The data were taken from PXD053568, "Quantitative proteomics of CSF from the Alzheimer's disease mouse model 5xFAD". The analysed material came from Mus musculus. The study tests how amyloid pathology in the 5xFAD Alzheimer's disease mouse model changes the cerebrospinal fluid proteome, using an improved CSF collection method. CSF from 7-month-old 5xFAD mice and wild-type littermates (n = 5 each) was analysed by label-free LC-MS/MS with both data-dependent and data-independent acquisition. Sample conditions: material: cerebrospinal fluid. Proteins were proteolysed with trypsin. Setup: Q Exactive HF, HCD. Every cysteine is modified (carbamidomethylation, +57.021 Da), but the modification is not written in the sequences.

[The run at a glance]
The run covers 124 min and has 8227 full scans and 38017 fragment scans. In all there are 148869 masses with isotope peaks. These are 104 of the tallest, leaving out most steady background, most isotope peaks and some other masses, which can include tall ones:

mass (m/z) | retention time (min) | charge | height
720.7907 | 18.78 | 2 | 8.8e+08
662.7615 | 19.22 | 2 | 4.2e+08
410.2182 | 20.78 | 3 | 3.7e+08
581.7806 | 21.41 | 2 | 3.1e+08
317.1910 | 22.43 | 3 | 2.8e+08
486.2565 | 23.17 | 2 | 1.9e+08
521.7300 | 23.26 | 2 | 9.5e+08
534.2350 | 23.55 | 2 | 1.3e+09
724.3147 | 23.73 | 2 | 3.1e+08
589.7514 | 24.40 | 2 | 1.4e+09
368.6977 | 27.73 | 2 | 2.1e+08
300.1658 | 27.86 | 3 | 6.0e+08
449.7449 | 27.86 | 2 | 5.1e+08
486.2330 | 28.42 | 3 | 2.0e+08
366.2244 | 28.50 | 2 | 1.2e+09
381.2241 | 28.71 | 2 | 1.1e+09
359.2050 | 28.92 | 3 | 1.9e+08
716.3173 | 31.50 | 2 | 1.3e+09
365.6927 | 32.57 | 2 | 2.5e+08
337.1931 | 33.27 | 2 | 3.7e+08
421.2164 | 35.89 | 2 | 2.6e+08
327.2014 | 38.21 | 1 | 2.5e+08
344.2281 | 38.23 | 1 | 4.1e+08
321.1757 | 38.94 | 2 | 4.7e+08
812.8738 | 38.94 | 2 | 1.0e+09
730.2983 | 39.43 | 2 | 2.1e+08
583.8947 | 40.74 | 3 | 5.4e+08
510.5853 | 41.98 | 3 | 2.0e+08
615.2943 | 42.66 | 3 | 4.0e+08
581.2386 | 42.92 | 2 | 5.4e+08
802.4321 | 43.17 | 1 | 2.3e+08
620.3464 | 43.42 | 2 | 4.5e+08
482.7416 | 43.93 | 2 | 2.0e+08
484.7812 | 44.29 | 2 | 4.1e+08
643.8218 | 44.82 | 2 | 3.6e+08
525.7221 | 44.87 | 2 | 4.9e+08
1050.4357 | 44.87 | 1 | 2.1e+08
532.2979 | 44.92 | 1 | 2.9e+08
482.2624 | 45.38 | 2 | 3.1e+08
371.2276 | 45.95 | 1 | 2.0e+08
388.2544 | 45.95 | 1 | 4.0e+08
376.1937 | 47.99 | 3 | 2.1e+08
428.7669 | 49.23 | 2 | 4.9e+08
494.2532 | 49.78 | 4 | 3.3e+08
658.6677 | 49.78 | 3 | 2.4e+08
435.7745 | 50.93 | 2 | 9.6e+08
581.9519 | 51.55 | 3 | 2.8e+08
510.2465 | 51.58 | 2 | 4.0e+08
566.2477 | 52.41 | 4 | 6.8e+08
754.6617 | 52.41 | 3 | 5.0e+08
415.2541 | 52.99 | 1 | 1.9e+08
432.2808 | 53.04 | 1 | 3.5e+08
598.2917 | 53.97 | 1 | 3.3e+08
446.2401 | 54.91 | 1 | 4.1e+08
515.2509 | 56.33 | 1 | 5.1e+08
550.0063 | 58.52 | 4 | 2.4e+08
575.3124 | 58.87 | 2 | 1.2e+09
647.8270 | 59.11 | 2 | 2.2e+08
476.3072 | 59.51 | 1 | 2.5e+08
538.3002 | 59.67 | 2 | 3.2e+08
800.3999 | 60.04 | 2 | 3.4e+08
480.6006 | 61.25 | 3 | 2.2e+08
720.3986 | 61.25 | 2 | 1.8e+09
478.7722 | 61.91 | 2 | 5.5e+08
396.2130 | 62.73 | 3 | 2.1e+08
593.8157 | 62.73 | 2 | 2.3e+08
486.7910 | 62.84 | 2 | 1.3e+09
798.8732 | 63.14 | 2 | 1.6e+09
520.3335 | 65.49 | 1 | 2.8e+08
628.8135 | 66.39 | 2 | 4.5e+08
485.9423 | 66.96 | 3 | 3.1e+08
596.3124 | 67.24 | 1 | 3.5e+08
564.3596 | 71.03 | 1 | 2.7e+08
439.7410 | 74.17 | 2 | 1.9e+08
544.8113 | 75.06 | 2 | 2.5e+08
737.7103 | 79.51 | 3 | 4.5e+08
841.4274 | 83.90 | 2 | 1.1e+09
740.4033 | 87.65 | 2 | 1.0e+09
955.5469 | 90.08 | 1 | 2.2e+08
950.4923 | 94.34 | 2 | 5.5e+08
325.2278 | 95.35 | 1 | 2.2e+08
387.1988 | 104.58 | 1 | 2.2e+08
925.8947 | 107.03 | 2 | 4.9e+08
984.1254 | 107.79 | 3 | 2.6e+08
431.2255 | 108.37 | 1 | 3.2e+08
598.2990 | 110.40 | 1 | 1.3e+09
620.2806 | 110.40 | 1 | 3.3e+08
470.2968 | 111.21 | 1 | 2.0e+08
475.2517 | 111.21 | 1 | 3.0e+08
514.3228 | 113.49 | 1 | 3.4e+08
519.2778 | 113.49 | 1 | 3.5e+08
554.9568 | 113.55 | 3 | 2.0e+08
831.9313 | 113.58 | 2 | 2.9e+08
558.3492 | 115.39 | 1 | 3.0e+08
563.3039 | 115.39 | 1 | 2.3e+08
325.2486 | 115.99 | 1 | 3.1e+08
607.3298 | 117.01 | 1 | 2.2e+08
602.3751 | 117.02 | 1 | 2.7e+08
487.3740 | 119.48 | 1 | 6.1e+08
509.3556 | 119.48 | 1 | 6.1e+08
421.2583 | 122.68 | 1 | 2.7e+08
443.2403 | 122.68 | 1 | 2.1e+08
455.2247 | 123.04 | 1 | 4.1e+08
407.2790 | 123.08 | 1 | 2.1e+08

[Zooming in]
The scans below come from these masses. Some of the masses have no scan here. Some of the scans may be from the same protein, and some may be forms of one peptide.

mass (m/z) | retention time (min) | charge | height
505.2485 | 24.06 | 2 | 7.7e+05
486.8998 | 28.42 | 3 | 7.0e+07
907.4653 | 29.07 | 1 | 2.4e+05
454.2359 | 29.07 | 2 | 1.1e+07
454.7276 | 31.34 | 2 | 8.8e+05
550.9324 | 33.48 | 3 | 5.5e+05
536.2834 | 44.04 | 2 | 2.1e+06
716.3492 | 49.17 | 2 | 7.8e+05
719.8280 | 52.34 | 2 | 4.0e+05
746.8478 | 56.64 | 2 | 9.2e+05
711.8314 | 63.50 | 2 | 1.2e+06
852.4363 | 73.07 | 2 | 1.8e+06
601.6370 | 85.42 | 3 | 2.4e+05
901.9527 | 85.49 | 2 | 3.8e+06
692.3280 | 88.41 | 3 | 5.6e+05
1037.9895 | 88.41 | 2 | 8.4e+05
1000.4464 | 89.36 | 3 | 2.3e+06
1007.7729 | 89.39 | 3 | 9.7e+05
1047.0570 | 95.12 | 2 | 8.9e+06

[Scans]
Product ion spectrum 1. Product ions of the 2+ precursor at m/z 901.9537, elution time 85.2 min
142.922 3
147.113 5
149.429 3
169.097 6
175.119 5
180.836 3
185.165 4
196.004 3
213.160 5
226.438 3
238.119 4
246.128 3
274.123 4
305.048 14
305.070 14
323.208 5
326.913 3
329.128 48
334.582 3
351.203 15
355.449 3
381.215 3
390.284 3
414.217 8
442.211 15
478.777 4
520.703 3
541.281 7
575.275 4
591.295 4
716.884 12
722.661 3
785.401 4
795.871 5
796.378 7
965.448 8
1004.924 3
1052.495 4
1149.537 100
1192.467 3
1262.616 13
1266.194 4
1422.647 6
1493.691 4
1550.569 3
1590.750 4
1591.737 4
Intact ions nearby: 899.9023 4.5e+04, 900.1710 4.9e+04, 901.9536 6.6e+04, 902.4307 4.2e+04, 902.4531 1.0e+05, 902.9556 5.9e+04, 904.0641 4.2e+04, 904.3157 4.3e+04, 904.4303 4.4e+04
What each peak is: 169.097 -> internal PA | 175.119 -> y1 | 185.165 -> a2 | 213.160 -> b2 | 246.128 -> internal CL-28 | 274.123 -> internal CL | 329.128 -> internal PAC | 442.211 -> internal IPAC | 541.281 -> b5 | 575.275 -> y10^2 | 591.295 -> y5 | 795.871 -> y14^2 | 796.378 -> y14^2+i | 965.448 -> y8 | 1052.495 -> y9 | 1149.537 -> y10 | 1262.616 -> y11 | 1422.647 -> y12 | 1493.691 -> y13 | 1590.750 -> y14
Best hit: VIPACLPSPNYMVADR, 99%
Protein: Plasminogen (Plg, P20918)

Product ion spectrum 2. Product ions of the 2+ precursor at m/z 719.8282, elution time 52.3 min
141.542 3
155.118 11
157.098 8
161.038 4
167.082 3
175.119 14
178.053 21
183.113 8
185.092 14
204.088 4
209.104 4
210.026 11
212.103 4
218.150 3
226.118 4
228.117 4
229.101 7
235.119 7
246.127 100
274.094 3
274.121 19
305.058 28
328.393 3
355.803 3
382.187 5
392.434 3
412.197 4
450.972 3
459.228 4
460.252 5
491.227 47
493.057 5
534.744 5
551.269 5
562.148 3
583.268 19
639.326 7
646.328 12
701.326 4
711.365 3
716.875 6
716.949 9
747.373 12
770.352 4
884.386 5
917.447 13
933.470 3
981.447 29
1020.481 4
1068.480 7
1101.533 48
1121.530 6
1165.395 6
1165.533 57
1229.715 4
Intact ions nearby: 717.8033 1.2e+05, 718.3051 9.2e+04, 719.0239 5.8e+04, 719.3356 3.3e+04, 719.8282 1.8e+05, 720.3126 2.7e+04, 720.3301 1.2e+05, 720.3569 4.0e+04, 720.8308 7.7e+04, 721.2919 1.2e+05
What each peak is: 157.098 -> internal PS-28 | 167.082 -> internal PS-18 | 175.119 -> y1 | 185.092 -> internal PS | 212.103 -> internal PN | 246.127 -> a2 | 274.121 -> b2 | 459.228 -> y8-64^2 | 460.252 -> y4 | 491.227 -> y8^2 | 534.744 -> y9^2 | 551.269 -> y10-64^2 | 583.268 -> y10^2 | 770.352 -> y6 | 884.386 -> y7 | 917.447 -> y8-64 | 981.447 -> y8 | 1068.480 -> y9 | 1101.533 -> y10-64 | 1165.533 -> y10
Best hit: CLPSPNYM[+15.9949]VADR, 99%
Protein: Plasminogen (Plg, P20918)

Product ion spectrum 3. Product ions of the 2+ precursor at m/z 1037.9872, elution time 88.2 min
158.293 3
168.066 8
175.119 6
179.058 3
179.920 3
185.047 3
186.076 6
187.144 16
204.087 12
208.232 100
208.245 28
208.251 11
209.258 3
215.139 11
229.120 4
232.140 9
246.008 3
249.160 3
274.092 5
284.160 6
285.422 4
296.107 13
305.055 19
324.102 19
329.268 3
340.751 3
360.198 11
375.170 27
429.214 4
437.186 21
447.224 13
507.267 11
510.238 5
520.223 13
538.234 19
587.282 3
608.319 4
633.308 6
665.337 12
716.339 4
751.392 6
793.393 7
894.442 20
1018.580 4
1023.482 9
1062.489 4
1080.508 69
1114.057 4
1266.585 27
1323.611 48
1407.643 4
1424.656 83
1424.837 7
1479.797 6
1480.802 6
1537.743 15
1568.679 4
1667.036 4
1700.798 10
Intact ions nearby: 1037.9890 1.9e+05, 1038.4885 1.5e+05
What each peak is: 175.119 -> y1 | 187.144 -> a2 | 215.139 -> b2 | 232.140 -> y2 | 296.107 -> internal CY-28 | 324.102 -> internal CY | 360.198 -> y4 | 375.170 -> b3 | 437.186 -> internal ICY | 507.267 -> y5 | 510.238 -> a4 | 520.223 -> b4-18 | 538.234 -> b4 | 608.319 -> y6 | 633.308 -> b5-18 | 665.337 -> y7 | 793.393 -> y8 | 894.442 -> y9 | 1023.482 -> y10 | 1062.489 -> y11-18 | 1080.508 -> y11 | 1266.585 -> y12 | 1323.611 -> y13 | 1424.656 -> y14 | 1537.743 -> y15 | 1700.798 -> y16
Best hit: TICYITGWGETQGTFGAGR, 99%
Protein: Plasminogen (Plg, P20918)

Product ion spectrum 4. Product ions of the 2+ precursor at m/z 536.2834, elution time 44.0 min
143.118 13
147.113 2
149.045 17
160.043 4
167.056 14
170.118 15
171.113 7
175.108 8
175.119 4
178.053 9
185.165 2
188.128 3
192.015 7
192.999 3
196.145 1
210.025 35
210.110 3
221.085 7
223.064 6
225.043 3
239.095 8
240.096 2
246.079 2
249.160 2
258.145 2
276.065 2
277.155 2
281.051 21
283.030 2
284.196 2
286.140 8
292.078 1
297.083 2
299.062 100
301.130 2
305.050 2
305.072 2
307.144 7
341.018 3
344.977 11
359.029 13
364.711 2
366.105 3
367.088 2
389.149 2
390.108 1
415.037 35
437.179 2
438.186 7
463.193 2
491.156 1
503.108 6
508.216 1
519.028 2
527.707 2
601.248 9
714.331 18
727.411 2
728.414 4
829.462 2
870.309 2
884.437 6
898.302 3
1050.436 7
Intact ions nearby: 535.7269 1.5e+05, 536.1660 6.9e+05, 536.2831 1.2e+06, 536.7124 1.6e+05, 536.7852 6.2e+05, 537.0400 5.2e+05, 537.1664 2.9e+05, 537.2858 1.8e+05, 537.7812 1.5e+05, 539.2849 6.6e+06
What each peak is: none made
Best hit: none found

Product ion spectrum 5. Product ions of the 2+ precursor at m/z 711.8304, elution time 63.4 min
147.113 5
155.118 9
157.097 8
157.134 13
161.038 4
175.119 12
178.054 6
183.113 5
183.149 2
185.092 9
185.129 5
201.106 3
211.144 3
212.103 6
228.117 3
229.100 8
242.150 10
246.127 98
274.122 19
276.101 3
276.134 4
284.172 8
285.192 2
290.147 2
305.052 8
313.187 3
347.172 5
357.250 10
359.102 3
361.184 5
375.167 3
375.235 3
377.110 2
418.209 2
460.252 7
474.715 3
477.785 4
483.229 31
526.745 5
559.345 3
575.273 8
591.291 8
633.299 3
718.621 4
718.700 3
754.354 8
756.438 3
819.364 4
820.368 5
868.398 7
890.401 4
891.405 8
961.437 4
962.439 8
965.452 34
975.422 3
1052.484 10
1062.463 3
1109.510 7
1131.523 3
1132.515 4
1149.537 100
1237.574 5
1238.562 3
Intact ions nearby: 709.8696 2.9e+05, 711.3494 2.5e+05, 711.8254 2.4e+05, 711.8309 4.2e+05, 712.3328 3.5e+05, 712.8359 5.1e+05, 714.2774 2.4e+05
Against scan 2, this peptide measures about 16.00 Da lighter. The peaks in common include that scan's b2, y1 and y4. Moved by the same mass, divided by the ion's charge: that scan's y6 to 754.354, y7 to 868.398, y8 to 965.452, y8^2 to 483.229, y9 to 1052.484.
What each peak is: 157.097 -> internal PS-28 | 175.119 -> y1 | 183.149 -> internal LP-28 | 185.092 -> internal PS | 211.144 -> internal LP | 212.103 -> internal PN | 246.127 -> a2 | 274.122 -> b2 | 290.147 -> y2 | 361.184 -> y3 | 375.167 -> internal PNY | 460.252 -> y4 | 474.715 -> y8-17^2 | 483.229 -> y8^2 | 526.745 -> y9^2 | 575.273 -> y10^2 | 591.291 -> y5 | 754.354 -> y6 | 868.398 -> y7 | 965.452 -> y8 | 1052.484 -> y9 | 1131.523 -> y10-18 | 1132.515 -> y10-17 | 1149.537 -> y10
Best hit: CLPSPNYMVADR, 99%
Protein: Plasminogen (Plg, P20918)

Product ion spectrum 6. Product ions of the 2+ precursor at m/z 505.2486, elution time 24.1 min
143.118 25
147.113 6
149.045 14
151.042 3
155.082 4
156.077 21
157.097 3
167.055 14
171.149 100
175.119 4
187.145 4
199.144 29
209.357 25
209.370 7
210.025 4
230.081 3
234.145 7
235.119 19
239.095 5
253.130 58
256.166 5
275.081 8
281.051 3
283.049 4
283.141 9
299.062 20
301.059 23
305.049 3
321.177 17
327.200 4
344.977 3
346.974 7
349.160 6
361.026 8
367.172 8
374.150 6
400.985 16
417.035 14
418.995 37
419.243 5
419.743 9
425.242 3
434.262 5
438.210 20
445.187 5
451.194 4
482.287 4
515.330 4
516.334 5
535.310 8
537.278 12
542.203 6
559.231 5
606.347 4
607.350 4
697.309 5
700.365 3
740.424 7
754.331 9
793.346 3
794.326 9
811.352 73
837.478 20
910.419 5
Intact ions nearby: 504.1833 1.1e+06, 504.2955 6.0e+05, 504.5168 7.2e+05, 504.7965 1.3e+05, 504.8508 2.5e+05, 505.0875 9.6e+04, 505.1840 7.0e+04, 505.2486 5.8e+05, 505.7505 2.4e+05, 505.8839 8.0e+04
What each peak is: 156.077 -> y1 | 157.097 -> internal VG | 171.149 -> a2 | 199.144 -> b2 | 235.119 -> y2-18 | 253.130 -> y2 | 256.166 -> b3 | 275.081 -> internal GGC | 283.141 -> internal ANP | 349.160 -> y6^2 | 367.172 -> y3 | 374.150 -> internal VGGC | 438.210 -> y4 | 445.187 -> internal CVAN | 537.278 -> y5 | 697.309 -> y6 | 754.331 -> y7 | 794.326 -> y8-17 | 811.352 -> y8 | 910.419 -> y9
Best hit: VVGGCVANPH, 99%
Protein: Plasminogen (Plg, P20918)

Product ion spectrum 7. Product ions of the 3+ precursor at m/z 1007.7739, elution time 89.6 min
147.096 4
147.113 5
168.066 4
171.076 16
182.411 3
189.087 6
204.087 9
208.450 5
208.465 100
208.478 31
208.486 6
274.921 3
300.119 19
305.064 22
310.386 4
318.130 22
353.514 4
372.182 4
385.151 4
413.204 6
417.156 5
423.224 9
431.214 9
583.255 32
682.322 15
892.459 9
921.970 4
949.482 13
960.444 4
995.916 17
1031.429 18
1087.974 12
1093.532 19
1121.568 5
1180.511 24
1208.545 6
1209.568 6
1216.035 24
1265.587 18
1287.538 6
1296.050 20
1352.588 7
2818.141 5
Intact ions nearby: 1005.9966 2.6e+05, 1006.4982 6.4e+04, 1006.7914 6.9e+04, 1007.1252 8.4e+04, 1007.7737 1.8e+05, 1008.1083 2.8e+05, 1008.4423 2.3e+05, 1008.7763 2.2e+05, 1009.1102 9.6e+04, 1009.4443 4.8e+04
What each peak is: 147.113 -> y1 | 171.076 -> b2-18 | 189.087 -> b2 | 300.119 -> b3-18 | 318.130 -> b3 | 413.204 -> b4-18 | 417.156 -> internal CAGQ | 423.224 -> y3 | 431.214 -> b4 | 583.255 -> y4 | 682.322 -> y5 | 892.459 -> y7 | 949.482 -> y8 | 960.444 -> b9 | 995.916 -> y19^2 | 1031.429 -> y20^2 | 1087.974 -> y21^2 | 1093.532 -> y10 | 1180.511 -> y23^2 | 1216.035 -> y24^2 | 1265.587 -> y12 | 1287.538 -> y25-17^2 | 1296.050 -> y25^2 | 1352.588 -> y26^2
Best hit: STELCAGQLAGGVDSCQGDSGGPLVCFEK plus a sodium ion in place of a proton (+21.982 Da), site not determined, 90%
Protein: Plasminogen (Plg, P20918)

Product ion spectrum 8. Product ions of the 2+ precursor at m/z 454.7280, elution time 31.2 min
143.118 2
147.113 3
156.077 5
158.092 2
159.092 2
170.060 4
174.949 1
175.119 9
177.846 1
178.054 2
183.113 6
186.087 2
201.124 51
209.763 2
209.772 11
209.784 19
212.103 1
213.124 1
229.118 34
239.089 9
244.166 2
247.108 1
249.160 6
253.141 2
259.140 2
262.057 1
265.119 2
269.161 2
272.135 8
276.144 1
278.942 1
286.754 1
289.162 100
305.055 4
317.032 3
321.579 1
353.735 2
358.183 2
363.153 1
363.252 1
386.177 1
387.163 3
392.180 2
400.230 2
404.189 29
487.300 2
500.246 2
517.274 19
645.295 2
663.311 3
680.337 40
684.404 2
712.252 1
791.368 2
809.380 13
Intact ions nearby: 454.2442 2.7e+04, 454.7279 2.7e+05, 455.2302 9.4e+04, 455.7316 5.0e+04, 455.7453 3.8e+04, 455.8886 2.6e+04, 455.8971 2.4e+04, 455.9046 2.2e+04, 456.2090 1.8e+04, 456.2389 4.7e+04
What each peak is: 158.092 -> y1-17 | 175.119 -> y1 | 201.124 -> a2 | 229.118 -> b2 | 259.140 -> y4^2 | 272.135 -> y2-17 | 289.162 -> y2 | 386.177 -> y3-18 | 387.163 -> y3-17 | 392.180 -> b3 | 404.189 -> y3 | 500.246 -> y4-17 | 517.274 -> y4 | 663.311 -> y5-17 | 680.337 -> y5 | 791.368 -> y6-18 | 809.380 -> y6
Best hit: VEYLN[+0.9840]NR, 99%
Protein: Plasminogen (Plg, P20918)

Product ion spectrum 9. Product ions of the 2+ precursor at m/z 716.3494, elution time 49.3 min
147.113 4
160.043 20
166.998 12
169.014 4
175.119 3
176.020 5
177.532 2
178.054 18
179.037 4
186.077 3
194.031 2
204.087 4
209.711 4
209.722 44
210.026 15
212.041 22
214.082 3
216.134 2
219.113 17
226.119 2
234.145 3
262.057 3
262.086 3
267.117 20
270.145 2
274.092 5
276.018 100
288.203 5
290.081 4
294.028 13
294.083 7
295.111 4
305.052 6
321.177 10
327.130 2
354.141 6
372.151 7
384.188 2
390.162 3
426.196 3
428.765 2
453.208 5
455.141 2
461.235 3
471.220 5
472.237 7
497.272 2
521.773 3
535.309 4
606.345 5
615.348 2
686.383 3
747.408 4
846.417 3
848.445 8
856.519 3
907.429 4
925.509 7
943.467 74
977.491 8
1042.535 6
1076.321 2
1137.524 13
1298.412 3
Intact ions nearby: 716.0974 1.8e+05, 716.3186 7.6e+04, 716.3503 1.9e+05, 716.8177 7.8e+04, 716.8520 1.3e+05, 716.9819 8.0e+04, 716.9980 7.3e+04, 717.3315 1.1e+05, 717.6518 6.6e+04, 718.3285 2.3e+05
What each peak is: 175.119 -> y1 | 214.082 -> b3-18 | 270.145 -> internal ATP | 288.203 -> y2 | 372.151 -> b5-18 | 390.162 -> b5 | 471.220 -> b6-18 | 472.237 -> y8^2 | 497.272 -> y4-17 | 521.773 -> y9^2 | 615.348 -> y5 | 686.383 -> y6 | 846.417 -> y7 | 943.467 -> y8 | 1042.535 -> y9
Best hit: GSSSAVPCATPELR, 99%
Protein: Reticulon-4 receptor-like 1 (Rtn4rl1, Q8K0S5)
Likely interfering peptide: YMCENQATISSK, 2+, precursor 716.32. Ions: 147.113 -> y1 | 234.145 -> y2 | 295.111 -> b2 | 321.177 -> y3 | 455.141 -> b3 | 535.309 -> y5 | 606.345 -> y6 | 848.445 -> y8 | 977.491 -> y9 | 1137.524 -> y10

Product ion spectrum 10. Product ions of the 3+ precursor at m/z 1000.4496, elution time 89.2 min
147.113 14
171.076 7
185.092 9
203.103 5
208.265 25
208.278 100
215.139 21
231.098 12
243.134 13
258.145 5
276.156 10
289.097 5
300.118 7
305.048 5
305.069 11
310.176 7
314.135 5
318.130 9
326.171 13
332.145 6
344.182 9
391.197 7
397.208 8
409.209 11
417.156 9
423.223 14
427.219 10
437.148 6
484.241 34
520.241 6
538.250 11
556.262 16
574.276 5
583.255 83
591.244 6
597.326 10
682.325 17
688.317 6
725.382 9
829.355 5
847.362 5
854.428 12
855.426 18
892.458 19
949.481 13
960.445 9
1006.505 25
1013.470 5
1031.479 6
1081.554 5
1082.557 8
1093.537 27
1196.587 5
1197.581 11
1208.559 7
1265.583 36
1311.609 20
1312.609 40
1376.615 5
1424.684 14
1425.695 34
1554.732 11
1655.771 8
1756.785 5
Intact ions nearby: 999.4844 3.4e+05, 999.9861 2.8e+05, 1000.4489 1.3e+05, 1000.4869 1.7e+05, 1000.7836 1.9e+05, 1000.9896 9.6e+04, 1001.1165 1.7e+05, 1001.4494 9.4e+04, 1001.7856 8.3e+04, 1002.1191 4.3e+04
Relative to scan 7, this peptide measures about 21.97 Da lighter. The peaks in common include that scan's y1, y3, y4, y5, y7, y8, y10 and y12.
What each peak is: 147.113 -> y1 | 171.076 -> b2-18 | 258.145 -> y2-18 | 276.156 -> y2 | 289.097 -> internal CAG | 300.118 -> b3-18 | 318.130 -> b3 | 326.171 -> internal TEL-18 | 344.182 -> internal TEL | 417.156 -> internal CAGQ | 423.223 -> y3 | 437.148 -> internal CFE | 583.255 -> y4 | 591.244 -> b5 | 682.325 -> y5 | 688.317 -> y13-18^2 | 829.355 -> b8-18 | 847.362 -> b8 | 892.458 -> y7 | 949.481 -> y8 | 960.445 -> b9 | 1006.505 -> y9 | 1013.470 -> b10-18 | 1031.479 -> b10 | 1093.537 -> y10 | 1208.559 -> y11 | 1265.583 -> y12 | 1376.615 -> y13-17
Best hit: STELCAGQLAGGVDSCQGDSGGPLVCFEK, 99%
Protein: Plasminogen (Plg, P20918)

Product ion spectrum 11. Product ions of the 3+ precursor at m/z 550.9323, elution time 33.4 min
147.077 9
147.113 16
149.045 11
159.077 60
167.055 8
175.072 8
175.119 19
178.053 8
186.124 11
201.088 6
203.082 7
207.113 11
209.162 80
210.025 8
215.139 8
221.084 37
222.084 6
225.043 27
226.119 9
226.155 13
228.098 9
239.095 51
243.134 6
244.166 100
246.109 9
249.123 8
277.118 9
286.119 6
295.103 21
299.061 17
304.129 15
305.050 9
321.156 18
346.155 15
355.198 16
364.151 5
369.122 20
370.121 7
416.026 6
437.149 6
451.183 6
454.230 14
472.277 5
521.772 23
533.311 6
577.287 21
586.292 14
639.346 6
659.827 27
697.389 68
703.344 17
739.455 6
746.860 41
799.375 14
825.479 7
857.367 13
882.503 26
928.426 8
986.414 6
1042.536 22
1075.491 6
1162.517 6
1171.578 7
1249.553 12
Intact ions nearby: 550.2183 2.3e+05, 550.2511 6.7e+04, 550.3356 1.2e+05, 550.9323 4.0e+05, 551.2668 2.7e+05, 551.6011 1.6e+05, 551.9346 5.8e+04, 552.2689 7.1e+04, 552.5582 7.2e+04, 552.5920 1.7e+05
What each peak is: 147.077 -> internal SS-28 | 147.113 -> y1 | 159.077 -> b2 | 175.072 -> internal SS | 186.124 -> internal GK | 226.119 -> internal PQ | 226.155 -> y2-18 | 228.098 -> b3-18 | 244.166 -> y2 | 246.109 -> b3 | 249.123 -> internal FE-28 | 277.118 -> internal FE | 346.155 -> internal CGK | 355.198 -> y3-18 | 364.151 -> internal SFE | 437.149 -> internal FEC | 451.183 -> internal SSFE | 454.230 -> internal PQVE | 472.277 -> y4 | 521.772 -> y9^2 | 577.287 -> y10-18^2 | 586.292 -> y10^2 | 659.827 -> y11^2 | 697.389 -> y6 | 703.344 -> y12^2 | 746.860 -> y13^2 | 825.479 -> y7 | 882.503 -> y8 | 1042.536 -> y9 | 1171.578 -> y10
Best hit: SASSFECGKPQVEPK, 99%
Protein: Plasminogen (Plg, P20918)

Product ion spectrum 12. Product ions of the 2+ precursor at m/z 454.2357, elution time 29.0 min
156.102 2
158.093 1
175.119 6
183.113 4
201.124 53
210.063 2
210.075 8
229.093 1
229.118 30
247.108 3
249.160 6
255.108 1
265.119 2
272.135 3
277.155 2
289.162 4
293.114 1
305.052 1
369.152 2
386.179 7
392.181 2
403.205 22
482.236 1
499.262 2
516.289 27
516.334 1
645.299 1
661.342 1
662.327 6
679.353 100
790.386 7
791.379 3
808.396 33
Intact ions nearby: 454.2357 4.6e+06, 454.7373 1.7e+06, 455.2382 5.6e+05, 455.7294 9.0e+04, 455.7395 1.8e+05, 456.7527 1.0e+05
Against scan 8, the neutral mass is about 0.98 Da lighter. Shared peaks include that scan's b2, b3, y1 and y2. Shifted by that mass: that scan's y3 to 403.205, y4 to 516.289, y5 to 679.353, y6 to 808.396.
What each peak is: 158.093 -> y1-17 | 175.119 -> y1 | 201.124 -> a2 | 229.093 -> internal NN | 229.118 -> b2 | 249.160 -> internal YL-28 | 265.119 -> internal EY-28 | 272.135 -> y2-17 | 277.155 -> internal YL | 289.162 -> y2 | 293.114 -> internal EY | 386.179 -> y3-17 | 392.181 -> b3 | 403.205 -> y3 | 499.262 -> y4-17 | 516.289 -> y4 | 662.327 -> y5-17 | 679.353 -> y5 | 790.386 -> y6-18 | 808.396 -> y6
Best hit: VEYLNNR, 99%
Protein: Plasminogen (Plg, P20918)

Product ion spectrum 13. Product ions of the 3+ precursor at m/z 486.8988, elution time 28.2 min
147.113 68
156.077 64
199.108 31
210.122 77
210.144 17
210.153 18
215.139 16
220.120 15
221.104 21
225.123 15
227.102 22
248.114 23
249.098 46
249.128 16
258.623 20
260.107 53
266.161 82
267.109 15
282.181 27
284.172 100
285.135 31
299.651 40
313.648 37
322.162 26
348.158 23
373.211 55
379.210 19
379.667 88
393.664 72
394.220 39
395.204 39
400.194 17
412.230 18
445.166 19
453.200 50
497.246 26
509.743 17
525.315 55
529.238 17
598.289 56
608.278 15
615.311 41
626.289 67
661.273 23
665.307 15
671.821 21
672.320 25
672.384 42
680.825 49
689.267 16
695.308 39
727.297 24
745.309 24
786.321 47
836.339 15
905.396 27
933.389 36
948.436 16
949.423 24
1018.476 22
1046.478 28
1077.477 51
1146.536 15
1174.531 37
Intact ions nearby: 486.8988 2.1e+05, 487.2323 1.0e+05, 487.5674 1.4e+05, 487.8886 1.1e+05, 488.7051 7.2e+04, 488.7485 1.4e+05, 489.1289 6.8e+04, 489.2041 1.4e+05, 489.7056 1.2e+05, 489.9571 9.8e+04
What each peak is: 147.113 -> y1 | 285.135 -> b2 | 373.211 -> y3 | 445.166 -> b3 | 598.289 -> y5-17 | 615.311 -> y5 | 727.297 -> b7-18 | 745.309 -> b7
Best hit: FHCVGGSVQNPEK, 99%
Protein: Neuroendocrine convertase 2 (Pcsk2, P21661)

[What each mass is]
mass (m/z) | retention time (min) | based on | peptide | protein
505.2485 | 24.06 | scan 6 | VVGGCVANPH | Plg
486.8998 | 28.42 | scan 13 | FHCVGGSVQNPEK | Pcsk2
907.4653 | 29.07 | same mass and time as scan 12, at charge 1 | VEYLNNR | Plg
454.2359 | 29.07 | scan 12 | VEYLNNR | Plg
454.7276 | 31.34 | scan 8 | VEYLN[+0.9840]NR | Plg
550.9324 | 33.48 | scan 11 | SASSFECGKPQVEPK | Plg
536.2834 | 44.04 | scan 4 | not assigned | -
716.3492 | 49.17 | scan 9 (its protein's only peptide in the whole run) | GSSSAVPCATPELR | Rtn4rl1 (rests on one peptide)
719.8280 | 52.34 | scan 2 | CLPSPNYM[+15.9949]VADR | Plg
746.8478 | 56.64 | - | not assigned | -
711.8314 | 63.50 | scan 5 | CLPSPNYMVADR | Plg
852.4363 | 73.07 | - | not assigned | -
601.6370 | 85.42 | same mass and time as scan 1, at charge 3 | VIPACLPSPNYMVADR | Plg
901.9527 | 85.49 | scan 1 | VIPACLPSPNYMVADR | Plg
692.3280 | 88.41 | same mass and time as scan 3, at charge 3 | TICYITGWGETQGTFGAGR | Plg
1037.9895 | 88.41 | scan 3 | TICYITGWGETQGTFGAGR | Plg
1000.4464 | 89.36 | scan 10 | STELCAGQLAGGVDSCQGDSGGPLVCFEK | Plg
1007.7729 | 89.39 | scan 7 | STELCAGQLAGGVDSCQGDSGGPLVCFEK with a sodium ion in place of a proton (+21.982 Da); the site is not settled | Plg
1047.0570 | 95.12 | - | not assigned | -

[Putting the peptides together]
- Scans 1, 2, 3, 5, 6, 7, 8, 10, 11 and 12: 7 peptides of Plasminogen (Plg, P20918). These scans cover residues 562-576, 582-591, 683-717, 734-740 and 743-771 of its 812 residues.